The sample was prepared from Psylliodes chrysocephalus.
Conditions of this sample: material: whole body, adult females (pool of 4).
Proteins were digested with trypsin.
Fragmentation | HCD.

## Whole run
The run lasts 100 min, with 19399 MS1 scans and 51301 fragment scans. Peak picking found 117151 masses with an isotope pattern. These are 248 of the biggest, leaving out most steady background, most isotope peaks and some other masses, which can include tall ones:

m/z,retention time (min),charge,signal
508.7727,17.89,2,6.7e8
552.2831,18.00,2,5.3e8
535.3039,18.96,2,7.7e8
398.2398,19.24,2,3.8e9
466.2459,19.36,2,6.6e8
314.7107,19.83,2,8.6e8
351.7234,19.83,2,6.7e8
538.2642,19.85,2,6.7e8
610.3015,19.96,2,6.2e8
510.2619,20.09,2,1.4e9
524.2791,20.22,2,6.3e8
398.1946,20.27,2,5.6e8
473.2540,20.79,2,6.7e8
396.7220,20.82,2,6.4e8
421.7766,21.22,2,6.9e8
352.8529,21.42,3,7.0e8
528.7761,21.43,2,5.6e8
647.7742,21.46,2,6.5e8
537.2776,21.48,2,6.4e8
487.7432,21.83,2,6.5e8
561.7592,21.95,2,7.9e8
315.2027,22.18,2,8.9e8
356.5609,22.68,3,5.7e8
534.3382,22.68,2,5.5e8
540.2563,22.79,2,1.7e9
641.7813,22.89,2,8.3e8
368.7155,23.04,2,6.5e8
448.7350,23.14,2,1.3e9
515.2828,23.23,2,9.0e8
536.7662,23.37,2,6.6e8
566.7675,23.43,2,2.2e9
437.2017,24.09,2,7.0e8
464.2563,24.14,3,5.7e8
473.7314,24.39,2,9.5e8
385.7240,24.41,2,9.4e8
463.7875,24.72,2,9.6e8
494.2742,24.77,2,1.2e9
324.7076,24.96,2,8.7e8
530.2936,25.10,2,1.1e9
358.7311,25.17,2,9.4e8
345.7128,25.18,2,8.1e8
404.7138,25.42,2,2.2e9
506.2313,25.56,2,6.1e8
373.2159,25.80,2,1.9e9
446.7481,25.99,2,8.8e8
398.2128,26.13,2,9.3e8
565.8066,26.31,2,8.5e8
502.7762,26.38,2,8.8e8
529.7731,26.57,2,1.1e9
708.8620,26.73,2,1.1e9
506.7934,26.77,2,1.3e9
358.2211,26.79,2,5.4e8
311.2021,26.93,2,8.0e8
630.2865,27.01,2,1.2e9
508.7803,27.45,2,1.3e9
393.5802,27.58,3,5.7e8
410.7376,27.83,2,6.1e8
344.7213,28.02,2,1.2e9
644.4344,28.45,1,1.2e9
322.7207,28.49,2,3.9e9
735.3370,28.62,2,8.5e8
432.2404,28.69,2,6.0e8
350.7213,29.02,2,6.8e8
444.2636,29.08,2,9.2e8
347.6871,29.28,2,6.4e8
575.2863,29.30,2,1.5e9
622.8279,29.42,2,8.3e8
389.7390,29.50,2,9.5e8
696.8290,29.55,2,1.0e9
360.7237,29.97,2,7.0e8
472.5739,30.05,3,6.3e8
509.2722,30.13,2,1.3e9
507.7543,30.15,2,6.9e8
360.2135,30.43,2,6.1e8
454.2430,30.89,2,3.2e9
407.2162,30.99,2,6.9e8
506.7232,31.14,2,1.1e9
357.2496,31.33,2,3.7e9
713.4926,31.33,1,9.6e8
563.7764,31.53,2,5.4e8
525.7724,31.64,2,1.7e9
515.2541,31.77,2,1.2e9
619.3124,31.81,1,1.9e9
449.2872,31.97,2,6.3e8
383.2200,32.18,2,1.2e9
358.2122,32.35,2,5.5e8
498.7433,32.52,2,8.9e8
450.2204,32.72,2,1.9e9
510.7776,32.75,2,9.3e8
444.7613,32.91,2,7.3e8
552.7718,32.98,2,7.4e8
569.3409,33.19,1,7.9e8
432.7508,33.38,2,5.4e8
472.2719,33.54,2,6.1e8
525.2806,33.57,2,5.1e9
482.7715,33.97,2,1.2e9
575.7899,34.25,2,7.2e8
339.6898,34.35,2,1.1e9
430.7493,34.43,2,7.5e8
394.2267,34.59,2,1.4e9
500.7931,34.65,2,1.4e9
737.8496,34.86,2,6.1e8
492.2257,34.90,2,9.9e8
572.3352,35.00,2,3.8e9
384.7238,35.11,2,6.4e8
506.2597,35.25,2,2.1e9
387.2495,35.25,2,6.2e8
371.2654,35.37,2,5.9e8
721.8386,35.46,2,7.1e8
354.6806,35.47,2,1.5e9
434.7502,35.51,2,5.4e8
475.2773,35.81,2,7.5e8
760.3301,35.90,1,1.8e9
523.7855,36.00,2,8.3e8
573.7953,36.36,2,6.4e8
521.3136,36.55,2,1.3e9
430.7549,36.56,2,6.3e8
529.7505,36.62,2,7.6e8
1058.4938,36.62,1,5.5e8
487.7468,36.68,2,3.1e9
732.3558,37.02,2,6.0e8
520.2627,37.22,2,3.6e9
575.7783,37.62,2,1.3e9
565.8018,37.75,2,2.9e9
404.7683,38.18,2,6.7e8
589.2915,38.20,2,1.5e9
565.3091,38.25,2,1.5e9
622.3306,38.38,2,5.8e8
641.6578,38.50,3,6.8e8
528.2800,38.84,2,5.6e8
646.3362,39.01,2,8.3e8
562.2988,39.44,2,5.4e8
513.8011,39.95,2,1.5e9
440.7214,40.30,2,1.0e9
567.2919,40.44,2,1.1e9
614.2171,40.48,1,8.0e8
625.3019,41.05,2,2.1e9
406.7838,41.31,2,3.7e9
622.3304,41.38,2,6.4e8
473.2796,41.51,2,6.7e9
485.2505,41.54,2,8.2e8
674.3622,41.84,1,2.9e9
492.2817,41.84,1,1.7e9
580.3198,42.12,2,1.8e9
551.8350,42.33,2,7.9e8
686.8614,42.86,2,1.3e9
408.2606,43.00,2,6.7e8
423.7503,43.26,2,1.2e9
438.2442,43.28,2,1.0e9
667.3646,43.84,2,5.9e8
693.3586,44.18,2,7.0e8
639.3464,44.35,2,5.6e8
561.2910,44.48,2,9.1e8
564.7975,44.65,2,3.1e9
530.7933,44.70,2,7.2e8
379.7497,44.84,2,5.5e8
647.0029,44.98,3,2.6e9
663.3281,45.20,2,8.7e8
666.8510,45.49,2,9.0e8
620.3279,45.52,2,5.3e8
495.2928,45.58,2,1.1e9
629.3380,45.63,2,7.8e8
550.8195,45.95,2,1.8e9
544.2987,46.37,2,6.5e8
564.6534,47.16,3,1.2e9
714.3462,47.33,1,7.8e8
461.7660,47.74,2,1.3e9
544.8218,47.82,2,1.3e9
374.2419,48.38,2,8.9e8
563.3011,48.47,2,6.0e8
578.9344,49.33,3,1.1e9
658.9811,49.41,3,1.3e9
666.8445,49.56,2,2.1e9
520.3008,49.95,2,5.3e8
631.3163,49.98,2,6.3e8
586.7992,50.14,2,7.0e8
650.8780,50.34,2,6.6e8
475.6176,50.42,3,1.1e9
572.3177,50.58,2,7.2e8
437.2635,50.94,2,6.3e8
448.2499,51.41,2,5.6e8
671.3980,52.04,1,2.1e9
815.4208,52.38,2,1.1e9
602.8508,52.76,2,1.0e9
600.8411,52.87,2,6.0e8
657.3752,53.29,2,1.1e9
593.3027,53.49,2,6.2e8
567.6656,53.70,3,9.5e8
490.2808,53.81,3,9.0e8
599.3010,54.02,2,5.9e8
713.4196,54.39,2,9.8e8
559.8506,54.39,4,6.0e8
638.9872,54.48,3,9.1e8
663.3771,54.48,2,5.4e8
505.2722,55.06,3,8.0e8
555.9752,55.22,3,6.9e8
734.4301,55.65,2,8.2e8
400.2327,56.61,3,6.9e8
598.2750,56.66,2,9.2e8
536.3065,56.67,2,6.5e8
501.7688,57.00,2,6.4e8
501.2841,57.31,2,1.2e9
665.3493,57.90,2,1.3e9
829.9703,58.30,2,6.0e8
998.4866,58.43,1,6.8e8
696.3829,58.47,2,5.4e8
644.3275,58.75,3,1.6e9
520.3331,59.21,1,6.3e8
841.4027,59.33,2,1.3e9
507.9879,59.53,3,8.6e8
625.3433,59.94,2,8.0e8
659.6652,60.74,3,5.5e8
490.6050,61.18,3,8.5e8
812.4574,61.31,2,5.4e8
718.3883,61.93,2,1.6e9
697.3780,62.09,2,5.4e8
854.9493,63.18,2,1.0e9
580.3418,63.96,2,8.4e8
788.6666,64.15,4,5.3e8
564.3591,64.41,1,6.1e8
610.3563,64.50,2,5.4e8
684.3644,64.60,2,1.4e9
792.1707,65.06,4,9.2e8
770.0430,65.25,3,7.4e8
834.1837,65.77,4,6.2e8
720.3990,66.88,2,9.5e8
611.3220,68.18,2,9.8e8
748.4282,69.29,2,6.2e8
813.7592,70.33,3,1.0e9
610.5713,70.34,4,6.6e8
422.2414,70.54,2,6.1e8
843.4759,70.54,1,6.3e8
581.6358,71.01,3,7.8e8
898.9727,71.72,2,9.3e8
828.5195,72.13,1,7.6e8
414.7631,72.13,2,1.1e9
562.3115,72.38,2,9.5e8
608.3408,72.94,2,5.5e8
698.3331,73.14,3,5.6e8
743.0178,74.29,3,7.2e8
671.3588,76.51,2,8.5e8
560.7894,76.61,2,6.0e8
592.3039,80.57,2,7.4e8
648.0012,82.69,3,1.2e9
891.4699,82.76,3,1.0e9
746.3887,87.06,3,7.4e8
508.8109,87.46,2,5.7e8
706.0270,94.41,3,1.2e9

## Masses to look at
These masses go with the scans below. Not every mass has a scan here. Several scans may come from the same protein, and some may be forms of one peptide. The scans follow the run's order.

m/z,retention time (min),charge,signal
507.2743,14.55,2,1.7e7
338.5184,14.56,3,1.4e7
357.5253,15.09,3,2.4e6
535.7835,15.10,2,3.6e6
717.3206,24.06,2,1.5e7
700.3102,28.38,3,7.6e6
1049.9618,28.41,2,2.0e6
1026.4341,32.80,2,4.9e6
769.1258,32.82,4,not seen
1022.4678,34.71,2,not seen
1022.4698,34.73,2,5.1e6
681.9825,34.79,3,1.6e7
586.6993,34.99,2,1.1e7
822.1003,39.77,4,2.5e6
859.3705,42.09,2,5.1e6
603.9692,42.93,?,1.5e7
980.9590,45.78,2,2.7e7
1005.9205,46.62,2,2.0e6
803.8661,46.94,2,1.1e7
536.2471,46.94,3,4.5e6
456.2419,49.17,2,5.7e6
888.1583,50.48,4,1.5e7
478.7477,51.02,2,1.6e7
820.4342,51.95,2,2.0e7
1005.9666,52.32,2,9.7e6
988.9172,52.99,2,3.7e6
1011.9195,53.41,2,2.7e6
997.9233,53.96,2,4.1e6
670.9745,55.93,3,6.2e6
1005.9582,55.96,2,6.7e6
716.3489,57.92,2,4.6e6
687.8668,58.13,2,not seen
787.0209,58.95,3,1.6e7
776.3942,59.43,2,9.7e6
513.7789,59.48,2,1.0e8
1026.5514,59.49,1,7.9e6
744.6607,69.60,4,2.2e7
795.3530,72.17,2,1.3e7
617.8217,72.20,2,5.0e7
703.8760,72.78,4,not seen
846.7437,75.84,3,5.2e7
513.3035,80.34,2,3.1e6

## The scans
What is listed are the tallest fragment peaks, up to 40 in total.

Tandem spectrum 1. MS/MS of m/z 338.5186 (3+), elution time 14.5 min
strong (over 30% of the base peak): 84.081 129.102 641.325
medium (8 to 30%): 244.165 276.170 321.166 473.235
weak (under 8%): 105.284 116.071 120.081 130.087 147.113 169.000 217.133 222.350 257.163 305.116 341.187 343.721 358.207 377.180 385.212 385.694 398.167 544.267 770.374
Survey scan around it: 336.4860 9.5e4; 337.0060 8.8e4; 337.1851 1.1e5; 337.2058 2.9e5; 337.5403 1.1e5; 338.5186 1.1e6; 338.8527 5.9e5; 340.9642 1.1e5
Assignment: PFKPADNPK, confident
Source protein: LIM zinc-binding domain-containing protein (PSYICH_LOCUS7590, A0A9P0CQ77)
Interpreted peaks:
84.08: K-NH3 immonium
120.08: F immonium
129.10: y1-H2O
130.09: y1-NH3
147.11: y1
217.13: a2
244.17: y2
276.17: FK internal
321.17: y6²⁺
358.21: y3
377.18: b7-NH3²⁺
385.21: y7²⁺
385.69: b7²⁺
398.17: PADN internal
473.24: y4
544.27: y5
641.33: y6
770.37: b7

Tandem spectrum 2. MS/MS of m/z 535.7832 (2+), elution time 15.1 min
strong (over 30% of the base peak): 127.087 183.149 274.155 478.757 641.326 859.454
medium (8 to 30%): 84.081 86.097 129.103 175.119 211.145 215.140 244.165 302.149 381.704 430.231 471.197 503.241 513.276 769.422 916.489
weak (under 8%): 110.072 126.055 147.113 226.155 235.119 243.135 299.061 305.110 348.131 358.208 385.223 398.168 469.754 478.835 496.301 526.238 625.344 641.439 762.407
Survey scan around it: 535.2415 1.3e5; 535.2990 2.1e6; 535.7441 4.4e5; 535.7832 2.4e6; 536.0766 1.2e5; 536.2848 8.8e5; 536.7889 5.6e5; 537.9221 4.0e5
Compared with scan 1, this peptide measures about 57.02 Da heavier. The peaks in common include scan 1's y1, y2, y3 and y6.
Assignment: [Carbamidomethyl]-PFKPADNPK, fairly confident
Source protein: LIM zinc-binding domain-containing protein (PSYICH_LOCUS7590, A0A9P0CQ77)
Interpreted peaks:
84.08: K-NH3 immonium
127.09: a1
129.10: y1-H2O
147.11: y1
226.16: y2-H2O
244.17: y2
274.16: a2
302.15: b2
358.21: y3
398.17: PADN internal
641.33: y6
769.42: y7
916.49: y8

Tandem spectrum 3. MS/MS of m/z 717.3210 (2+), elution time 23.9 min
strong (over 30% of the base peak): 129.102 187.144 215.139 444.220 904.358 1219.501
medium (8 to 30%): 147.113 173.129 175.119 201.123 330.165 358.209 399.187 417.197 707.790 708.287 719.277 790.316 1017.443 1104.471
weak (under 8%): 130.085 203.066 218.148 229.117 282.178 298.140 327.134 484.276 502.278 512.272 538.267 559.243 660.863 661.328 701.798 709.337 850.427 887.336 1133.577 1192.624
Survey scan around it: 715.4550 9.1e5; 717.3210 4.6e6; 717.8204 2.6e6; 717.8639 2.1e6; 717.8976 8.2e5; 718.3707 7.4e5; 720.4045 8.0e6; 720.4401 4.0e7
Assignment: TLDSINAC[Carbamidomethyl]DGPDR, confident
Source protein: LIM zinc-binding domain-containing protein (PSYICH_LOCUS7590, A0A9P0CQ77)
Interpreted peaks:
173.13: SI-CO internal
175.12: y1
187.14: a2
201.12: SI internal
203.07: DS internal
215.14: b2
229.12: LD internal
330.17: b3
399.19: b4-H2O
417.20: b4
444.22: y4
512.27: b5-H2O
559.24: y5
719.28: y6
790.32: y7
887.34: y8-NH3
904.36: y8
1017.44: y9
1104.47: y10
1219.50: y11

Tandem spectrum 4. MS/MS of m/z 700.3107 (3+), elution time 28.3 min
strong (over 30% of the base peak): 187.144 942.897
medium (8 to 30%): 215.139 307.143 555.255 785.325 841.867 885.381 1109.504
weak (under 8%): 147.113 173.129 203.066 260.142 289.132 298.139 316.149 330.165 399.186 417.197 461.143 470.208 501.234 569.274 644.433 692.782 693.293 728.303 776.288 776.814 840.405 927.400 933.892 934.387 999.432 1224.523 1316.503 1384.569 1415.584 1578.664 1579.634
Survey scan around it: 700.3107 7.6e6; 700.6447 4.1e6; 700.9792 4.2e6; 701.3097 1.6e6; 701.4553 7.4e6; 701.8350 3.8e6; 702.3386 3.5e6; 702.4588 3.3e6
Compared with scan 3, the neutral mass is about 665.28 Da heavier. Shared peaks include scan 3's b2, b3 and b4. Moved by the same mass: scan 3's y1 to 840.41 (y6 here), y4 to 1109.50 (y9 here), y5 to 1224.52 (y10 here), y6 to 1384.57 (y11 here).
Assignment: TLDSINAC[Carbamidomethyl]DGPDRDVYC[Carbamidomethyl]K, confident
Source protein: LIM zinc-binding domain-containing protein (PSYICH_LOCUS7590, A0A9P0CQ77)
Interpreted peaks:
147.11: y1
187.14: a2
203.07: DS internal
215.14: b2
289.13: y2-H2O
298.14: LDS-H2O internal
307.14: y2
316.15: LDS internal
330.17: b3
399.19: b4-H2O
417.20: b4
461.14: NAC[Carbamidomethyl]D internal
470.21: y3
555.26: y9²⁺
569.27: y4
692.78: y11²⁺
728.30: y12²⁺
776.81: y13-NH3²⁺
785.33: y13²⁺
840.41: y6
841.87: y14²⁺
885.38: y15²⁺
933.89: y16-H2O²⁺
934.39: y16-NH3²⁺
942.90: y16²⁺
999.43: y17²⁺
1109.50: y9
1224.52: y10
1384.57: y11

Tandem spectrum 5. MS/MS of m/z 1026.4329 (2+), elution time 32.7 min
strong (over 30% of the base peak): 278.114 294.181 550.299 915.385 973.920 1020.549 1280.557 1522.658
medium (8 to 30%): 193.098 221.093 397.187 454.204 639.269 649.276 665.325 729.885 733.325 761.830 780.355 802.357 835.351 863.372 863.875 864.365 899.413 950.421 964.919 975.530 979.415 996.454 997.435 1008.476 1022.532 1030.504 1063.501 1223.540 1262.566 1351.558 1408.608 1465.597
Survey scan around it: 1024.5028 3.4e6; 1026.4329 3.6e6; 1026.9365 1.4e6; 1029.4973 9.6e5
Assignment: none found

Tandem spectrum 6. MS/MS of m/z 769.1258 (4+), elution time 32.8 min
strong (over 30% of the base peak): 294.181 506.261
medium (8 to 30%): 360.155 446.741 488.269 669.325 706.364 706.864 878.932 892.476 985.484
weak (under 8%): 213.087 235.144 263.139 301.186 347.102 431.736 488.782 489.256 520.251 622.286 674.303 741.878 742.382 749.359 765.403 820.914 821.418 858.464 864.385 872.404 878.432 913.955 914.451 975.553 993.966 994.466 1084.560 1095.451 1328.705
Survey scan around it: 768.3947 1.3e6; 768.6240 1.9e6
Assignment: GFGFGHAPTLVC[Carbamidomethyl]ADGTAPAVHDPRPNSGHK via the M+3 peak, fairly confident
Source protein: LIM zinc-binding domain-containing protein (PSYICH_LOCUS7590, A0A9P0CQ77)
Interpreted peaks:
347.10: C[Carbamidomethyl]AD internal
446.74: y8²⁺
520.25: PAVHD internal
622.29: y6-NH3
674.30: b7
706.36: y13²⁺
706.86: y13²⁺ M+1
741.88: y14²⁺
742.38: y14²⁺ M+1
820.91: y16²⁺
821.42: y16²⁺ M+1
872.40: b9
878.43: y17²⁺
878.93: y17²⁺ M+1
892.48: y8
913.96: y18²⁺
914.45: y18²⁺ M+1
985.48: b10
993.97: y19²⁺
994.47: y19²⁺ M+1
1084.56: b11

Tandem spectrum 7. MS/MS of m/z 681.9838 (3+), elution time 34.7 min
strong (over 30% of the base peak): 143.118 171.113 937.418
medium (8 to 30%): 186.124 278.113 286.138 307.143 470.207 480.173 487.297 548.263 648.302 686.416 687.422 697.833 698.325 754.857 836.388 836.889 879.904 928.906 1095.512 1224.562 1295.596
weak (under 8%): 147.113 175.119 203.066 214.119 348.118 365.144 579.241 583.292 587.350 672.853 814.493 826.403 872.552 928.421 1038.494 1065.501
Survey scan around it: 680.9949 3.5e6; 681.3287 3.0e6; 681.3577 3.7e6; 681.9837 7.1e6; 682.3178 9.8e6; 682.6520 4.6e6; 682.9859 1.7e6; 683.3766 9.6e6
Assignment: GLDSYNVAEGPDKDIYC[Carbamidomethyl]K, confident
Source protein: LIM zinc-binding domain-containing protein (PSYICH_LOCUS7590, A0A9P0CQ77)
Interpreted peaks:
143.12: a2
147.11: y1
171.11: b2
186.12: NV-CO internal
203.07: DS internal
214.12: NV internal
278.11: YN internal
286.14: b3
307.14: y2
365.14: SYN internal
470.21: y3
480.17: DSYN internal
548.26: y9²⁺
583.29: y4
648.30: y11²⁺
697.83: y12²⁺
698.33: y5
754.86: y13²⁺
836.39: y14²⁺
836.89: y14²⁺ M+1
879.90: y15²⁺
928.42: y16-H2O²⁺
928.91: y16-NH3²⁺
937.42: y16²⁺
1038.49: y8
1095.51: y9
1224.56: y10
1295.60: y11

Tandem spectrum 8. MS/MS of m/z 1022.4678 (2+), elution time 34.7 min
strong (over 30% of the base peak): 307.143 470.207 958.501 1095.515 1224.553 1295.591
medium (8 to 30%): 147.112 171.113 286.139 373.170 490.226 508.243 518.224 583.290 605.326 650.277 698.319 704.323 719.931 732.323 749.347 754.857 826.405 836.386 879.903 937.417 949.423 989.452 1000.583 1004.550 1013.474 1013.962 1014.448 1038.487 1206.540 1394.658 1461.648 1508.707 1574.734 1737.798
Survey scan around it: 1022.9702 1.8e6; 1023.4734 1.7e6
The same neutral mass as scan 7, in a different charge state and at about the same time. Recurring here: that scan's y8, y9, y10, y11, y13²⁺, y14²⁺, y15²⁺ and y16²⁺.
Assignment: GLDSYNVAEGPDKDIYC[Carbamidomethyl]K, confident
Source protein: LIM zinc-binding domain-containing protein (PSYICH_LOCUS7590, A0A9P0CQ77)
Interpreted peaks:
147.11: y1
171.11: b2
286.14: b3
307.14: y2
373.17: b4
470.21: y3
518.22: b5-H2O
583.29: y4
650.28: b6
698.32: y5
732.32: b7-NH3
749.35: b7
754.86: y13²⁺
826.41: y6
836.39: y14²⁺
879.90: y15²⁺
937.42: y16²⁺
949.42: b9
1013.47: p-H2O²⁺
1013.96: p-NH3²⁺
1038.49: y8
1095.52: y9
1206.54: y10-H2O
1224.55: y10
1295.59: y11
1394.66: y12
1461.65: b14
1508.71: y13
1574.73: b15
1737.80: b16

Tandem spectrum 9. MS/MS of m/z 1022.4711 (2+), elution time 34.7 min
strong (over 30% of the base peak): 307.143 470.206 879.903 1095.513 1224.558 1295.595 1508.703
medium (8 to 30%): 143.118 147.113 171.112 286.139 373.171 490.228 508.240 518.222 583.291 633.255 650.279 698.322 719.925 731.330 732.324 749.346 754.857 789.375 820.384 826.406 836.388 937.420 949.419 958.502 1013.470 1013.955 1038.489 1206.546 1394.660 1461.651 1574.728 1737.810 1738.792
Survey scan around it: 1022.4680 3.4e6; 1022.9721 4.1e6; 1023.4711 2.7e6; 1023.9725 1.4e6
The same neutral mass as scan 7, in a different charge state and at about the same time. Shared peaks include scan 7's y8, y9, y10, y11, y13²⁺, y14²⁺, y15²⁺ and y16²⁺.
Assignment: GLDSYNVAEGPDKDIYC[Carbamidomethyl]K, confident
Source protein: LIM zinc-binding domain-containing protein (PSYICH_LOCUS7590, A0A9P0CQ77)
Interpreted peaks:
143.12: a2
147.11: y1
171.11: b2
286.14: b3
307.14: y2
373.17: b4
470.21: y3
518.22: b5-H2O
583.29: y4
633.26: b6-NH3
650.28: b6
698.32: y5
731.33: b14²⁺
732.32: b7-NH3
749.35: b7
754.86: y13²⁺
820.38: b8
826.41: y6
836.39: y14²⁺
879.90: y15²⁺
937.42: y16²⁺
949.42: b9
1013.47: p-H2O²⁺
1013.96: p-NH3²⁺
1038.49: y8
1095.51: y9
1206.55: y10-H2O
1224.56: y10
1295.60: y11
1394.66: y12
1461.65: b14
1508.70: y13
1574.73: b15
1737.81: b16

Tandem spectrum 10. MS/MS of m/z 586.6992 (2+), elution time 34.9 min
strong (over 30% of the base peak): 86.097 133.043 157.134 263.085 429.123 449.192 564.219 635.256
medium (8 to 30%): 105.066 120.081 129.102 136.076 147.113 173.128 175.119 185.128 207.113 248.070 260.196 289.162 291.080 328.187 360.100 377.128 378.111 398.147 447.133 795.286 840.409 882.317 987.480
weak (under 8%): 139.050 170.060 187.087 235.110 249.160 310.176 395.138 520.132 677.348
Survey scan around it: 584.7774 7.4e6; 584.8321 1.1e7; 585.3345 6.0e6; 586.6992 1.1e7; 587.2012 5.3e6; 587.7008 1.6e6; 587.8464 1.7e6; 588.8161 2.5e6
Assignment: C[Pyro-carbamidomethyl]FSC[Carbamidomethyl]ADC[Carbamidomethyl]NR, leaning
Source protein: LIM zinc-binding domain-containing protein (PSYICH_LOCUS7590, A0A9P0CQ77), if the peptide is right
Interpreted peaks:
120.08: F immonium
133.04: C(cam) immonium
175.12: y1
207.11: FS-CO internal
235.11: FS internal
248.07: SC[Carbamidomethyl] internal
263.09: a2
289.16: y2
291.08: b2
360.10: b3-H2O
377.13: FSC[Carbamidomethyl]-H2O internal
378.11: b3
395.14: FSC[Carbamidomethyl] internal
398.15: y6²⁺
449.19: y3
520.13: b4-H2O
564.22: y4
635.26: y5
795.29: y6
882.32: y7

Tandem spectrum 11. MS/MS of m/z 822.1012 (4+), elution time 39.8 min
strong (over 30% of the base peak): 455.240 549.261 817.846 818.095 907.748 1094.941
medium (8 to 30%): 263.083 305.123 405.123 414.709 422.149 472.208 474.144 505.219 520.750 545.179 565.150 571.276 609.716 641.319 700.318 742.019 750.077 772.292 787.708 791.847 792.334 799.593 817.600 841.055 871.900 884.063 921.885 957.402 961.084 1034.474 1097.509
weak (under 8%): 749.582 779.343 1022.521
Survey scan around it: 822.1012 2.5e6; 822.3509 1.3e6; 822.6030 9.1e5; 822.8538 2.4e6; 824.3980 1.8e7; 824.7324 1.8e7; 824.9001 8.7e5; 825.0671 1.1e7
Assignment: C[Pyro-carbamidomethyl]FNC[Carbamidomethyl]AEC[Carbamidomethyl]HRPLDSVLAC[Carbamidomethyl]DGPDKEVHC[Carbamidomethyl]R, leaning
Source protein: LIM zinc-binding domain-containing protein (PSYICH_LOCUS7590, A0A9P0CQ77), if the peptide is right
Interpreted peaks:
263.08: a2
405.12: b3
414.71: y6²⁺
422.15: FNC[Carbamidomethyl] internal
472.21: y3
520.75: y8²⁺
549.26: y9²⁺
565.15: b4
571.28: y4
609.72: b9²⁺
700.32: y5
742.02: y19³⁺
749.58: y25⁴⁺
772.29: b12²⁺
787.71: y20³⁺
817.60: p-H2O⁴⁺
817.85: p-NH3⁴⁺
818.10: p-NH3⁴⁺ M+1
841.06: y21³⁺
871.90: y15²⁺
884.06: y22³⁺
907.75: y23³⁺
921.89: b15²⁺
957.40: b16²⁺
961.08: y24³⁺
1034.47: y18²⁺
1094.94: b18²⁺
1097.51: y9

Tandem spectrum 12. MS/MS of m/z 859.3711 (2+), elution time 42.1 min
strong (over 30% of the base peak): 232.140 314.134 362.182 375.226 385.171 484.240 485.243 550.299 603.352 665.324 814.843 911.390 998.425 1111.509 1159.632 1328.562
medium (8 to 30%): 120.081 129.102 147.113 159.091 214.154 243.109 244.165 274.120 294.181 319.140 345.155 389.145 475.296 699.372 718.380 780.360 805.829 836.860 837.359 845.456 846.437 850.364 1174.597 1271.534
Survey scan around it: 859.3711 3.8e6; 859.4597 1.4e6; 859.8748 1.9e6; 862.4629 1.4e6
Assignment: FGGGAGC[Carbamidomethyl]LSMDDGAQFK, confident
Source protein: LIM zinc-binding domain-containing protein (PSYICH_LOCUS7590, A0A9P0CQ77)
Interpreted peaks:
120.08: F immonium
129.10: y1-H2O
147.11: y1
243.11: GGGA internal
294.18: y2
319.14: b4
550.30: y5
665.32: y6
780.36: y7
850.36: p-H2O²⁺
911.39: y8
998.43: y9
1111.51: y10
1271.53: y11
1328.56: y12

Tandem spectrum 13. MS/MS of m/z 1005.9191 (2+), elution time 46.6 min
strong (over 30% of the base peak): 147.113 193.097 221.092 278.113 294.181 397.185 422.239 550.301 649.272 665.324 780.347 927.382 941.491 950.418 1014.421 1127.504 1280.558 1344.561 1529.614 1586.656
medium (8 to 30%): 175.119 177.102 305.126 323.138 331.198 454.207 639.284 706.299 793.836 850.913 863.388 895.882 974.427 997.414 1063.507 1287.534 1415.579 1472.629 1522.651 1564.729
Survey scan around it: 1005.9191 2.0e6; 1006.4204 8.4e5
Relative to scan 12, this peptide measures about 293.10 Da heavier. Recurring here: that scan's y1, y2, y5, y6 and y7.
Assignment: GYGFGGGAGC[Carbamidomethyl]LSM[Oxidation]DDGAQFK, confident
Source protein: LIM zinc-binding domain-containing protein (PSYICH_LOCUS7590, A0A9P0CQ77)
Interpreted peaks:
147.11: y1
193.10: a2
221.09: b2
278.11: b3
294.18: y2
422.24: y3
550.30: y5
649.27: b8-H2O
665.32: y6
706.30: b9-H2O
780.35: y7
793.84: y16²⁺
863.39: y8-CH4SO
895.88: y18²⁺
927.38: y8
950.42: y9-CH4SO
997.41: b11
1014.42: y9
1063.51: y10-CH4SO
1127.50: y10
1280.56: y12-CH4SO
1287.53: y11
1344.56: y12
1415.58: y13
1472.63: y14
1522.65: y16-CH4SO
1529.61: y15
1586.66: y16

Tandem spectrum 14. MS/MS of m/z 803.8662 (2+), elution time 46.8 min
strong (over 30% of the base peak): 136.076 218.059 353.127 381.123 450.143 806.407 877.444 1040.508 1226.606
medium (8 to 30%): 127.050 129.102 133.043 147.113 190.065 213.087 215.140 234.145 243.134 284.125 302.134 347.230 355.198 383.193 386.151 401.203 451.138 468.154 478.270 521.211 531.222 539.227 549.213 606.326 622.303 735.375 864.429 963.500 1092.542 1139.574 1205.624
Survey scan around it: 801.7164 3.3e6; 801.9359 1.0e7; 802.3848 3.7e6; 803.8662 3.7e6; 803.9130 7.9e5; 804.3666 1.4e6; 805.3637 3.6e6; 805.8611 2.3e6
Assignment: C[Carbamidomethyl]GYSVYAAEQMISK, confident
Source protein: LIM zinc-binding domain-containing protein (PSYICH_LOCUS7590, A0A9P0CQ77)
Interpreted peaks:
129.10: y1-H2O
133.04: a1
136.08: Y immonium
147.11: y1
190.07: a2
218.06: b2
234.15: y2
347.23: y3
353.13: a3
381.12: b3
450.14: b4-H2O
468.15: b4
478.27: y4
549.21: b5-H2O
606.33: y5
735.38: y6
806.41: y7
877.44: y8
1040.51: y9
1139.57: y10
1226.61: y11

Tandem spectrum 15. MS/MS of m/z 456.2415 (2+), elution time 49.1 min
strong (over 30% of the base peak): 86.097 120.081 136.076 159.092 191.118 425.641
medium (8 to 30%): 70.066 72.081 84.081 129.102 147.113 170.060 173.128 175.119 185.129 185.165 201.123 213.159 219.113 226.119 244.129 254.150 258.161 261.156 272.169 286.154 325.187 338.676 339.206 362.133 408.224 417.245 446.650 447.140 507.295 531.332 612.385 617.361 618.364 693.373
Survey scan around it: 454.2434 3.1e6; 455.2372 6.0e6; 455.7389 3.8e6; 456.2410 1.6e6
Assignment: AFWVFNK, confident
Source protein: T-cell immunomodulatory protein TIP C2 domain-containing protein (PSYICH_LOCUS1690, A0A9P0CLX0)
Interpreted peaks:
72.08: V immonium
84.08: K-NH3 immonium
120.08: F immonium
129.10: y1-H2O
147.11: y1
159.09: W immonium
191.12: a2
219.11: b2
244.13: y2-NH3
254.15: y4²⁺
258.16: WV-CO internal
261.16: y2
286.15: WV internal
338.68: y5-NH3²⁺
408.22: y3
507.30: y4
693.37: y5

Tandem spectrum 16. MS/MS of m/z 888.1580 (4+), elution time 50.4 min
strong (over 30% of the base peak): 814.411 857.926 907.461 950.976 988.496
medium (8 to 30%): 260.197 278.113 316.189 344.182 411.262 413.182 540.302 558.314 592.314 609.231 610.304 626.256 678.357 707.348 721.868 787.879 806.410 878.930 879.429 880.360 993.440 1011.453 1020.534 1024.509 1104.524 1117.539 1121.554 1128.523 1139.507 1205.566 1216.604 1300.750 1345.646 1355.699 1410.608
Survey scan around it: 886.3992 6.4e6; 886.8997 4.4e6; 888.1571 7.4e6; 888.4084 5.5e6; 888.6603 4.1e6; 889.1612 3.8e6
Assignment: GYGYGQGGGTLQSDC[Carbamidomethyl]FSVSGQSPHTTLVDTAC[Carbamidomethyl]IK via the M+1 peak, confident
Source protein: LIM zinc-binding domain-containing protein (PSYICH_LOCUS7590, A0A9P0CQ77)
Interpreted peaks:
260.20: y2
278.11: b3
316.19: TTL internal
592.31: y5
609.23: b6-NH3
626.26: b6
678.36: y12²⁺
707.35: y6
721.87: y13²⁺
806.41: y7
814.41: y15²⁺
857.93: y16²⁺
880.36: b10-H2O
907.46: y17²⁺
950.98: y18²⁺
993.44: b11-H2O
1011.45: b11
1020.53: y9
1024.51: y19²⁺
1104.52: y20²⁺
1139.51: b12
1205.57: y22²⁺
1355.70: y12

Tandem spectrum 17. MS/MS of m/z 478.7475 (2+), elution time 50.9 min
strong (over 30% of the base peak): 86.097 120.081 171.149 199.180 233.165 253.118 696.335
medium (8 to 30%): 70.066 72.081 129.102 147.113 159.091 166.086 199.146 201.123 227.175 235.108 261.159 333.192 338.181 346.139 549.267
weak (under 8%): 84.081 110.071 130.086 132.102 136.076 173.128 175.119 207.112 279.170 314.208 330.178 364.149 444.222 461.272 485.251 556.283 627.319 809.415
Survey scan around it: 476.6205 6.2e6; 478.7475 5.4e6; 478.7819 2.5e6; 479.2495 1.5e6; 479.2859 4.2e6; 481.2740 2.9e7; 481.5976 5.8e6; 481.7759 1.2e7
Assignment: FIFSEWK, confident
Source protein: Fatty acyl-CoA reductase (PSYICH_LOCUS10074, A0A9P0D4R5)
Interpreted peaks:
84.08: K-NH3 immonium
86.10: L/I immonium
120.08: F immonium
129.10: y1-H2O
130.09: y1-NH3
147.11: y1
159.09: W immonium
207.11: FS-CO internal
233.17: a2
235.11: FS internal
261.16: b2
333.19: y2
346.14: FSE-H2O internal
364.15: FSE internal
444.22: y3-H2O
549.27: y4
696.34: y5
809.42: y6

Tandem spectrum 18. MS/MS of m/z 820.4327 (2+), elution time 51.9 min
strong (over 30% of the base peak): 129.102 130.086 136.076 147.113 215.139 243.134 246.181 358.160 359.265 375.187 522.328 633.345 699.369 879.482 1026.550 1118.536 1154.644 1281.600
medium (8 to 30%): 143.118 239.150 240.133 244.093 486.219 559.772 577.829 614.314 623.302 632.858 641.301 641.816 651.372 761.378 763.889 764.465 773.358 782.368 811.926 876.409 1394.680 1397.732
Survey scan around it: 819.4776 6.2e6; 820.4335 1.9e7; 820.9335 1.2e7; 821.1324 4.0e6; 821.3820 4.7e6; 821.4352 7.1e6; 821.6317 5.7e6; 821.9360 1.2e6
Assignment: LEDQKFDLEYLVK, confident
Source protein: Troponin I (PSYICH_LOCUS2233, A0A9P0G8B0)
Interpreted peaks:
129.10: y1-H2O
130.09: y1-NH3
136.08: Y immonium
147.11: y1
215.14: a2
243.13: b2
244.09: DQ internal
246.18: y2
358.16: b3
359.27: y3
486.22: b4
522.33: y4
559.77: b9²⁺
577.83: y9²⁺
614.31: b5
633.35: y10-NH3²⁺
641.30: b10²⁺
651.37: y5
699.37: y11²⁺
761.38: b6
763.89: y12²⁺
811.93: p-NH3²⁺
876.41: b7
879.48: y7
1026.55: y8
1118.54: b9
1154.64: y9
1281.60: b10
1394.68: b11
1397.73: y11

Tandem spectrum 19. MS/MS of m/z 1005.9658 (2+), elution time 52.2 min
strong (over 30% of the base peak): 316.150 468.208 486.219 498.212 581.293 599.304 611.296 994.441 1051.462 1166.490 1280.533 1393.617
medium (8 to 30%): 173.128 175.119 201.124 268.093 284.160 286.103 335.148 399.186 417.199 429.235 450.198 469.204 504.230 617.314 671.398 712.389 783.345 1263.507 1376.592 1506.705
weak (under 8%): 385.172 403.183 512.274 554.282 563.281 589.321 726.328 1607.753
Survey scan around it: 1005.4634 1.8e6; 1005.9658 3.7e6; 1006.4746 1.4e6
Assignment: SLDSTILNDGPNGDIYC[Carbamidomethyl]R via the M+1 peak, confident
Source protein: LIM zinc-binding domain-containing protein (PSYICH_LOCUS7590, A0A9P0CQ77)
Interpreted peaks:
173.13: a2
175.12: y1
201.12: b2
316.15: b3
335.15: y2
385.17: b4-H2O
403.18: b4
417.20: LDST internal
486.22: b5-H2O
498.21: y3
504.23: b5
589.32: a6
599.30: b6-H2O
611.30: y4
617.31: b6
712.39: b7-H2O
726.33: y5
783.35: y6
994.44: y8
1051.46: y9
1166.49: y10
1263.51: y11-NH3
1280.53: y11
1376.59: y12-NH3
1393.62: y12
1506.71: y13
1607.75: y14

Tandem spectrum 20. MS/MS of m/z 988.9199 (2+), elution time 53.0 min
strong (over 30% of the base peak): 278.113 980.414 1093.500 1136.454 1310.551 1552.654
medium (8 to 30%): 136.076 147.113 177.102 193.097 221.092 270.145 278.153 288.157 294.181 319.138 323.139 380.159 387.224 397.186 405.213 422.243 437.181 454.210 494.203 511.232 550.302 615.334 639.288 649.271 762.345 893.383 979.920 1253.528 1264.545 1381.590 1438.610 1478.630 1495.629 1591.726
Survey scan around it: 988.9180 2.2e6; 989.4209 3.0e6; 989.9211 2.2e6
Assignment: GYGFGGGAGC[Carbamidomethyl]LSMD[Dehydrated]DGAQFK, tentative; else GYGFGGGAGC[Carbamidomethyl]LSMDD[Dehydrated]GAQFK, tentative
Source protein: LIM zinc-binding domain-containing protein (PSYICH_LOCUS7590, A0A9P0CQ77)
Interpreted peaks under the best match:
136.08: Y immonium
147.11: y1
193.10: a2
221.09: b2
278.11: b3
294.18: y2
319.14: GFGG internal
405.21: y3-NH3
422.24: y3
550.30: y5
649.27: b8-H2O
762.35: y7
893.38: y8
979.92: p-H2O²⁺
980.41: y9
1093.50: y10
1253.53: y11
1310.55: y12
1381.59: y13
1438.61: y14
1495.63: y15
1552.65: y16

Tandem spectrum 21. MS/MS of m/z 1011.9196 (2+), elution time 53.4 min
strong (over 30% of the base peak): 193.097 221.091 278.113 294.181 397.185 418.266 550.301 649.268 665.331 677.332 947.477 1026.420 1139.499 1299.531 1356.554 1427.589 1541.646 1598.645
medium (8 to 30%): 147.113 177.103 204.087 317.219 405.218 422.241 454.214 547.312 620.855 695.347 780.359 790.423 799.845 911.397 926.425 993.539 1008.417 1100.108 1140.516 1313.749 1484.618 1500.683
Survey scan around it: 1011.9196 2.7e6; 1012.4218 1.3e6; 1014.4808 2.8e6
Against scan 13, this peptide measures about 12.00 Da heavier. The peaks in common include that scan's b2, b3, y1, y2, y3, y5, y6 and y7. Moved by the same mass: that scan's y9 to 1026.42, y10 to 1139.50, y11 to 1299.53, y12 to 1356.55, y13 to 1427.59.
Assignment: GYGFGGGAGC[Carbamidomethyl]LS[Formyl]MDDGAQFK, fairly confident
Source protein: LIM zinc-binding domain-containing protein (PSYICH_LOCUS7590, A0A9P0CQ77)
Interpreted peaks:
147.11: y1
193.10: a2
221.09: b2
278.11: b3
294.18: y2
405.22: y3-NH3
422.24: y3
550.30: y5
649.27: b8-H2O
665.33: y6
780.36: y7
799.85: y16²⁺
911.40: y8
1008.42: y9-H2O
1026.42: y9
1139.50: y10
1299.53: y11
1356.55: y12
1427.59: y13
1484.62: y14
1541.65: y15
1598.65: y16

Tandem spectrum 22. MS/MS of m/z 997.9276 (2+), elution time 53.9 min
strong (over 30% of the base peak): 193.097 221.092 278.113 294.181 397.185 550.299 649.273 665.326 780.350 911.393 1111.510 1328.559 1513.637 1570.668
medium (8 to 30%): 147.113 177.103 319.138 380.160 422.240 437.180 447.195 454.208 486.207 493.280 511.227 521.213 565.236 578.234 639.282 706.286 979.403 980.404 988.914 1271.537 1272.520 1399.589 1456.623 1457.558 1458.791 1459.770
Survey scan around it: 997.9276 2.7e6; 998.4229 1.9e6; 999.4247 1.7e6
Relative to scan 13, this peptide measures about 15.98 Da lighter. Recurring here: that scan's b2, b3, y1, y2, y3, y5, y6 and y7. Shifted by that mass: scan 13's y8 to 911.39, y10 to 1111.51, y11 to 1271.54, y12 to 1328.56, y13 to 1399.59.
Assignment: GYGFGGGAGC[Carbamidomethyl]LSMDDGAQFK, confident
Source protein: LIM zinc-binding domain-containing protein (PSYICH_LOCUS7590, A0A9P0CQ77)
Interpreted peaks:
147.11: y1
193.10: a2
221.09: b2
278.11: b3
294.18: y2
319.14: GFGG internal
422.24: y3
447.20: LSMD internal
493.28: y4
521.21: b6-H2O
550.30: y5
578.23: b7-H2O
649.27: b8-H2O
665.33: y6
780.35: y7
911.39: y8
979.40: b11-H2O
980.40: b11-H2O M+1
988.91: p-H2O²⁺
1111.51: y10
1271.54: y11
1328.56: y12
1399.59: y13
1456.62: y14
1513.64: y15
1570.67: y16

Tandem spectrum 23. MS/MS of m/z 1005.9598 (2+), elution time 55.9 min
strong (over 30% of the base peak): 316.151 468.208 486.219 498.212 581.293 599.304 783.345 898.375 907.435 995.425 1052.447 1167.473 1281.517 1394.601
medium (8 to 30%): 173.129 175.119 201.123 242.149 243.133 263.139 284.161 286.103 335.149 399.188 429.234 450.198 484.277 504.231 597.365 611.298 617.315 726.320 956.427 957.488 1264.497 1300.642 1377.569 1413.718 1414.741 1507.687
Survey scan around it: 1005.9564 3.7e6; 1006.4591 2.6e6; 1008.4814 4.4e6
Assignment: SLDSTILNDGPN[Deamidated]GDIYC[Carbamidomethyl]R, confident
Source protein: LIM zinc-binding domain-containing protein (PSYICH_LOCUS7590, A0A9P0CQ77)
Interpreted peaks:
173.13: a2
175.12: y1
201.12: b2
316.15: b3
335.15: y2
486.22: b5-H2O
498.21: y3
504.23: b5
599.30: b6-H2O
611.30: y4
617.32: b6
726.32: y5
783.35: y6
898.38: y7
995.43: y8
1052.45: y9
1167.47: y10
1264.50: y11-NH3
1281.52: y11
1377.57: y12-NH3
1394.60: y12
1507.69: y13

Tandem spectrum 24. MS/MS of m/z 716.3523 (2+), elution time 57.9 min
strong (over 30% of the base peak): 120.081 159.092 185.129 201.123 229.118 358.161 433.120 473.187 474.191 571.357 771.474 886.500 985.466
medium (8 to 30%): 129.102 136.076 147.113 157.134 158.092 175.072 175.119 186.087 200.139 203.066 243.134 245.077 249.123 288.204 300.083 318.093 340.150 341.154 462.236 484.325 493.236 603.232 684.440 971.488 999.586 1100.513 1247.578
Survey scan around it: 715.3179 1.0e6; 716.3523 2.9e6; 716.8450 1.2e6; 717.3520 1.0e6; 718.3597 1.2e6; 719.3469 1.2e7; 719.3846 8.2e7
Assignment: DSDDIDSLSPVLR, confident
Source protein: Peptidase S1 domain-containing protein (PSYICH_LOCUS12986, A0A9P0D011)
Interpreted peaks:
158.09: y1-NH3
175.07: a2
175.12: y1
203.07: b2
288.20: y2
300.08: b3-H2O
318.09: b3
433.12: b4
484.33: y4
571.36: y5
684.44: y6
771.47: y7
886.50: y8
999.59: y9

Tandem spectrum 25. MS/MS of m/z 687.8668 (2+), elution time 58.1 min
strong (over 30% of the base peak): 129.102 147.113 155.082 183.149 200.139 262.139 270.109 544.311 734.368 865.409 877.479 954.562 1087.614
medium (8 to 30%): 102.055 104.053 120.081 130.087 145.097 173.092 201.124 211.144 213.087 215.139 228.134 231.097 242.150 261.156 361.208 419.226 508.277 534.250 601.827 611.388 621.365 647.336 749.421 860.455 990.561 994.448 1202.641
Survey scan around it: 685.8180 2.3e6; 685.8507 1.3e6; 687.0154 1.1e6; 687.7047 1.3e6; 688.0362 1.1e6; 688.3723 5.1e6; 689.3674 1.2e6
Assignment: ATDPIQQLFVDK, confident
Source protein: ATP synthase-coupling factor 6, mitochondrial (PSYICH_LOCUS1437, A0A9P0G6J9)
Interpreted peaks:
120.08: F immonium
129.10: y1-H2O
130.09: y1-NH3
145.10: a2
147.11: y1
155.08: b2-H2O
173.09: b2
183.15: PI-CO internal
211.14: PI internal
213.09: DP internal
242.15: IQ internal
262.14: y2
270.11: b3-H2O
361.21: y3
508.28: y4
544.31: y9²⁺
601.83: y10²⁺
621.37: y5
749.42: y6
860.46: y7-NH3
877.48: y7
990.56: y8
1087.61: y9
1202.64: y10
Probably co-isolated: KLQIQITELEMSLDSANK (3+), giving y2 261.16, y4 419.23, y5 534.25, b5 611.39, y6 647.34, y7 734.37, y8 865.41, b8 954.56, y9 994.45

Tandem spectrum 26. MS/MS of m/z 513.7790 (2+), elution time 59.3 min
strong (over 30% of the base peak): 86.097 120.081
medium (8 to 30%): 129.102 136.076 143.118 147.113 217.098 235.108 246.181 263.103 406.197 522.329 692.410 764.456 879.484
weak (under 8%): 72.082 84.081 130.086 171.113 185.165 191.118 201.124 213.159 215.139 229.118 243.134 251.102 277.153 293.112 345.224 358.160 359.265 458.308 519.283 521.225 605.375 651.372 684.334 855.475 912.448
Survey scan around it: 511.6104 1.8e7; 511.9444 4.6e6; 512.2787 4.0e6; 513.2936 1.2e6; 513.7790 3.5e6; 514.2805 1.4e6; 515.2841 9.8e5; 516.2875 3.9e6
Relative to scan 18, the neutral mass is about 613.31 Da lighter. Shared peaks include that scan's y1, y2, y3, y4, y5 and y7. Moved by the same mass: scan 18's b7 to 263.10 (b2 here).
Assignment: FDLEYLVK, confident
Source protein: Troponin I (PSYICH_LOCUS2233, A0A9P0G8B0)
Interpreted peaks:
72.08: V immonium
84.08: K-NH3 immonium
86.10: L/I immonium
120.08: F immonium
129.10: y1-H2O
130.09: y1-NH3
136.08: Y immonium
147.11: y1
185.17: LV-CO internal
201.12: DL-CO internal
213.16: LV internal
215.14: LE-CO internal
229.12: DL internal
235.11: a2
243.13: LE internal
246.18: y2
263.10: b2
277.15: YL internal
293.11: EY internal
358.16: DLE internal
359.27: y3
406.20: LEY internal
519.28: LEYL internal
521.23: DLEY internal
522.33: y4
651.37: y5
764.46: y6
879.48: y7

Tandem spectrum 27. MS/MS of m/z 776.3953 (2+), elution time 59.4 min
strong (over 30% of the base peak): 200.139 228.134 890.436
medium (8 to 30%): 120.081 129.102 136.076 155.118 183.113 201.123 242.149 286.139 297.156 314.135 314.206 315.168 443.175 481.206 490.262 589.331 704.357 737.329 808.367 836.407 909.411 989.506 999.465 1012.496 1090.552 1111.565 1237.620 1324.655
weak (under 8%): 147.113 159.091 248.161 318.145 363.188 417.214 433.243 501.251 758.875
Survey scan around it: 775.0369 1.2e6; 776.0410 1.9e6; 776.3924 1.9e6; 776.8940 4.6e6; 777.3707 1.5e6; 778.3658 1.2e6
Assignment: NISFTVWDVGGQTK, confident
Source protein: ADP-ribosylation factor (PSYICH_LOCUS8287, A0A9P0GF68)
Interpreted peaks:
120.08: F immonium
129.10: y1-H2O
147.11: y1
159.09: W immonium
183.11: IS-H2O internal
200.14: a2
201.12: IS internal
228.13: b2
248.16: y2
297.16: b3-H2O
315.17: b3
433.24: y4
490.26: y5
589.33: y6
704.36: y7
890.44: y8
989.51: y9
1090.55: y10
1237.62: y11
1324.66: y12
Probably co-isolated: ALWDHNVYLEGTLLKPNMVTAGAQSSC[Carbamidomethyl]K (4+), giving y4 481.21, y7 737.33, y8 808.37, b7 836.41, y9 909.41, b8 999.47

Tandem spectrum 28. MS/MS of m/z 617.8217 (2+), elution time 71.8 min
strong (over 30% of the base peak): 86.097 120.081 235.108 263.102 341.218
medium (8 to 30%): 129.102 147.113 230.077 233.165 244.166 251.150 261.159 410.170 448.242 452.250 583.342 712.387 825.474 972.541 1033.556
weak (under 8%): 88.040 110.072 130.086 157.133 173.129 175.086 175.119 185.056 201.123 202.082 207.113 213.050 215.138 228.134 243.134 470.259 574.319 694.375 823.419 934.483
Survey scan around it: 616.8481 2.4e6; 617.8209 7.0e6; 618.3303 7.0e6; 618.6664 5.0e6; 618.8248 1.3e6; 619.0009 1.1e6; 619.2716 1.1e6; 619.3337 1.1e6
Assignment: no peptide assigned

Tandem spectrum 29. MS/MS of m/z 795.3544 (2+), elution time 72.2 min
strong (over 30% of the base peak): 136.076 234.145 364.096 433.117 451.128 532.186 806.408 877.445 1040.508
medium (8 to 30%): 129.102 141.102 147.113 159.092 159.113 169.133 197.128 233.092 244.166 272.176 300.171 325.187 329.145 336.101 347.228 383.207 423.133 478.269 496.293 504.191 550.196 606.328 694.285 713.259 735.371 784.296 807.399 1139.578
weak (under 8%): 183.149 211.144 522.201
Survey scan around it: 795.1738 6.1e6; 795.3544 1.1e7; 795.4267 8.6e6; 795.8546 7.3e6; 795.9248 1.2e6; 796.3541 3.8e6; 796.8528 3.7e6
Relative to scan 14, this peptide measures about 17.02 Da lighter. Recurring here: scan 14's y3, y4, y5, y6, y7, y8, y9 and y10. Shifted by that mass: scan 14's b3 to 364.10, b4 to 451.13.
Assignment: C[Pyro-carbamidomethyl]GYSVYAAEQMISK, leaning
Source protein: LIM zinc-binding domain-containing protein (PSYICH_LOCUS7590, A0A9P0CQ77), if the peptide is right
Interpreted peaks:
129.10: y1-H2O
136.08: Y immonium
147.11: y1
234.15: y2
329.15: AEQ internal
336.10: a3
347.23: y3
364.10: b3
423.13: a4
433.12: b4-H2O
451.13: b4
478.27: y4
522.20: a5
532.19: b5-H2O
550.20: b5
606.33: y5
713.26: b6
735.37: y6
784.30: b7
806.41: y7
877.45: y8
1040.51: y9
1139.58: y10

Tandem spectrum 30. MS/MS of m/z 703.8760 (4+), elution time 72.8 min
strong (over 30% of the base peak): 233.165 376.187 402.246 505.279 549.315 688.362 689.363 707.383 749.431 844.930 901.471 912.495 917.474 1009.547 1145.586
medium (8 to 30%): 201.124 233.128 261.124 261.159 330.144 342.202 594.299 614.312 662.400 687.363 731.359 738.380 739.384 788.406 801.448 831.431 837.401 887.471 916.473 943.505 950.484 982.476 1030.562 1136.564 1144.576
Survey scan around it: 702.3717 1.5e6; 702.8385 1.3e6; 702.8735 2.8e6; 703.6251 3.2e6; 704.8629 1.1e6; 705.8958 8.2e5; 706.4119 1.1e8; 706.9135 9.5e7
Assignment: HGLASQIPQSAHFSLNLPYSIFGLGR via the M+2 peak, fairly confident
Source protein: T-cell immunomodulatory protein TIP C2 domain-containing protein (PSYICH_LOCUS1690, A0A9P0CLX0)
Interpreted peaks:
201.12: SL internal
233.13: PY-CO internal
233.17: IF-CO internal
261.12: PY internal
261.16: IF internal
402.25: y4
505.28: y9²⁺
549.32: y5
594.30: b6
614.31: b12²⁺
662.40: y6
707.38: b7
731.36: b14²⁺
749.43: y7
844.93: b16²⁺
887.47: y16-H2O²⁺
901.47: b17²⁺
912.50: y8
1009.55: y9

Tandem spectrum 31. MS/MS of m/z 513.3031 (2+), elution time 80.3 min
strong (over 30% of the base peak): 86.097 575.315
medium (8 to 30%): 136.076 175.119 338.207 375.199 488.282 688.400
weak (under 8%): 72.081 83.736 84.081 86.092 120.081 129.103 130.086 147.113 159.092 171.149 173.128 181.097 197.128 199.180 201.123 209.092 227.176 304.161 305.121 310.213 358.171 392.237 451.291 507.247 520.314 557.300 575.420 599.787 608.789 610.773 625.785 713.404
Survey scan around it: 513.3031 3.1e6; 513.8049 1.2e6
Assignment: [Gln->pyro-Glu]-QLLLSLAER, confident
Source protein: N-terminal acetyltransferase B complex subunit MDM20 homolog (PSYICH_LOCUS12861, A0A9P0D5N9)
Interpreted peaks:
86.10: L/I immonium
173.13: LS-CO internal
175.12: y1
197.13: a2
199.18: LL-CO internal
201.12: LS internal
227.18: LL internal
304.16: y2
310.21: a3
338.21: b3
358.17: y3-NH3
375.20: y3
392.24: y7-H2O²⁺
451.29: b4
488.28: y4
520.31: b5-H2O
557.30: y5-H2O
575.32: y5
688.40: y6

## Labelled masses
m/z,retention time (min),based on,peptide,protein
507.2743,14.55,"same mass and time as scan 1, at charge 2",PFKPADNPK,LIM zinc-binding domain-containing protein (A0A9P0CQ77)
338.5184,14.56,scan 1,PFKPADNPK,LIM zinc-binding domain-containing protein (A0A9P0CQ77)
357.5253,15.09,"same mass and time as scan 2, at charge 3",[Carbamidomethyl]-PFKPADNPK,LIM zinc-binding domain-containing protein (A0A9P0CQ77)
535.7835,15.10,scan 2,[Carbamidomethyl]-PFKPADNPK,LIM zinc-binding domain-containing protein (A0A9P0CQ77)
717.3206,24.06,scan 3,TLDSINAC[Carbamidomethyl]DGPDR,LIM zinc-binding domain-containing protein (A0A9P0CQ77)
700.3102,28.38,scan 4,TLDSINAC[Carbamidomethyl]DGPDRDVYC[Carbamidomethyl]K,LIM zinc-binding domain-containing protein (A0A9P0CQ77)
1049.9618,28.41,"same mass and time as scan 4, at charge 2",TLDSINAC[Carbamidomethyl]DGPDRDVYC[Carbamidomethyl]K,LIM zinc-binding domain-containing protein (A0A9P0CQ77)
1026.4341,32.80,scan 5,not assigned,-
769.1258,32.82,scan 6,GFGFGHAPTLVC[Carbamidomethyl]ADGTAPAVHDPRPNSGHK via the M+3 peak,LIM zinc-binding domain-containing protein (A0A9P0CQ77)
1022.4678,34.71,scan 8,GLDSYNVAEGPDKDIYC[Carbamidomethyl]K,LIM zinc-binding domain-containing protein (A0A9P0CQ77)
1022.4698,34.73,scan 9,GLDSYNVAEGPDKDIYC[Carbamidomethyl]K,LIM zinc-binding domain-containing protein (A0A9P0CQ77)
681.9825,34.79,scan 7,GLDSYNVAEGPDKDIYC[Carbamidomethyl]K,LIM zinc-binding domain-containing protein (A0A9P0CQ77)
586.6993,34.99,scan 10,C[Pyro-carbamidomethyl]FSC[Carbamidomethyl]ADC[Carbamidomethyl]NR (uncertain),"LIM zinc-binding domain-containing protein (A0A9P0CQ77), if the peptide is right"
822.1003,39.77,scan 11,C[Pyro-carbamidomethyl]FNC[Carbamidomethyl]AEC[Carbamidomethyl]HRPLDSVLAC[Carbamidomethyl]DGPDKEVHC[Carbamidomethyl]R (uncertain),"LIM zinc-binding domain-containing protein (A0A9P0CQ77), if the peptide is right"
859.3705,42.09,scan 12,FGGGAGC[Carbamidomethyl]LSMDDGAQFK,LIM zinc-binding domain-containing protein (A0A9P0CQ77)
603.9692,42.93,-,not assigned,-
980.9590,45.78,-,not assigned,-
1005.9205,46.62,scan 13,GYGFGGGAGC[Carbamidomethyl]LSM[Oxidation]DDGAQFK,LIM zinc-binding domain-containing protein (A0A9P0CQ77)
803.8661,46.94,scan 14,C[Carbamidomethyl]GYSVYAAEQMISK,LIM zinc-binding domain-containing protein (A0A9P0CQ77)
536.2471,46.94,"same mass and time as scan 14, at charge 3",C[Carbamidomethyl]GYSVYAAEQMISK,LIM zinc-binding domain-containing protein (A0A9P0CQ77)
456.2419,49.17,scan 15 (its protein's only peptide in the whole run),AFWVFNK,T-cell immunomodulatory protein TIP C2 domain-containing protein (A0A9P0CLX0) (rests on one peptide)
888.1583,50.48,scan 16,GYGYGQGGGTLQSDC[Carbamidomethyl]FSVSGQSPHTTLVDTAC[Carbamidomethyl]IK via the M+1 peak,LIM zinc-binding domain-containing protein (A0A9P0CQ77)
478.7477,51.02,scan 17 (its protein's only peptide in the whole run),FIFSEWK,Fatty acyl-CoA reductase (A0A9P0D4R5) (rests on one peptide)
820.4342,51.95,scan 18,LEDQKFDLEYLVK,Troponin I (A0A9P0G8B0)
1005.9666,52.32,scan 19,SLDSTILNDGPNGDIYC[Carbamidomethyl]R via the M+1 peak,LIM zinc-binding domain-containing protein (A0A9P0CQ77)
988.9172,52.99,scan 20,GYGFGGGAGC[Carbamidomethyl]LSMD[Dehydrated]DGAQFK (site uncertain),LIM zinc-binding domain-containing protein (A0A9P0CQ77)
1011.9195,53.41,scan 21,GYGFGGGAGC[Carbamidomethyl]LS[Formyl]MDDGAQFK,LIM zinc-binding domain-containing protein (A0A9P0CQ77)
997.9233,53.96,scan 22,GYGFGGGAGC[Carbamidomethyl]LSMDDGAQFK,LIM zinc-binding domain-containing protein (A0A9P0CQ77)
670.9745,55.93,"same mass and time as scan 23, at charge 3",SLDSTILNDGPN[Deamidated]GDIYC[Carbamidomethyl]R,LIM zinc-binding domain-containing protein (A0A9P0CQ77)
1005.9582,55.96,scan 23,SLDSTILNDGPN[Deamidated]GDIYC[Carbamidomethyl]R,LIM zinc-binding domain-containing protein (A0A9P0CQ77)
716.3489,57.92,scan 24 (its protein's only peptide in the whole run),DSDDIDSLSPVLR,Peptidase S1 domain-containing protein (A0A9P0D011) (rests on one peptide)
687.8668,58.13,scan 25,ATDPIQQLFVDK,"ATP synthase-coupling factor 6, mitochondrial (A0A9P0G6J9)"
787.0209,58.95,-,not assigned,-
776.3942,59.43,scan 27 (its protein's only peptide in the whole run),NISFTVWDVGGQTK,ADP-ribosylation factor (A0A9P0GF68) (rests on one peptide)
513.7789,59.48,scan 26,FDLEYLVK,Troponin I (A0A9P0G8B0)
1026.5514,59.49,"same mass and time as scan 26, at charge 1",FDLEYLVK,Troponin I (A0A9P0G8B0)
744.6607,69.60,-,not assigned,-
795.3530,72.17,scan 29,C[Pyro-carbamidomethyl]GYSVYAAEQMISK (uncertain),"LIM zinc-binding domain-containing protein (A0A9P0CQ77), if the peptide is right"
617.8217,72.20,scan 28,not assigned,-
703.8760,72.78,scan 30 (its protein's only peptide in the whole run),HGLASQIPQSAHFSLNLPYSIFGLGR via the M+2 peak,T-cell immunomodulatory protein TIP C2 domain-containing protein (A0A9P0CLX0) (rests on one peptide)
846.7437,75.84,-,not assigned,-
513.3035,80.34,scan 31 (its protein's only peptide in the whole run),[Gln->pyro-Glu]-QLLLSLAER,N-terminal acetyltransferase B complex subunit MDM20 homolog (A0A9P0D5N9) (rests on one peptide)

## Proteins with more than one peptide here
- Scans 1, 2, 3, 4, 6, 7, 8, 9, 12, 13, 14, 16, 19, 20, 21, 22 and 23: 10 peptides of LIM zinc-binding domain-containing protein (PSYICH_LOCUS7590, A0A9P0CQ77). These scans cover residues 2-10, 71-90, 149-166, 177-210, 250-267, 381-410, 420-433 and 450-467 of its 491 residues. Scans 10, 11 and 29 may belong here too.
- Scans 15 and 30: 2 peptides of T-cell immunomodulatory protein TIP C2 domain-containing protein (PSYICH_LOCUS1690, A0A9P0CLX0). These scans cover residues 174-180 and 488-513 of its 611 residues.
- Scans 18 and 26: 2 peptides of Troponin I (PSYICH_LOCUS2233, A0A9P0G8B0). These scans cover residues 106-118 of its 569 residues.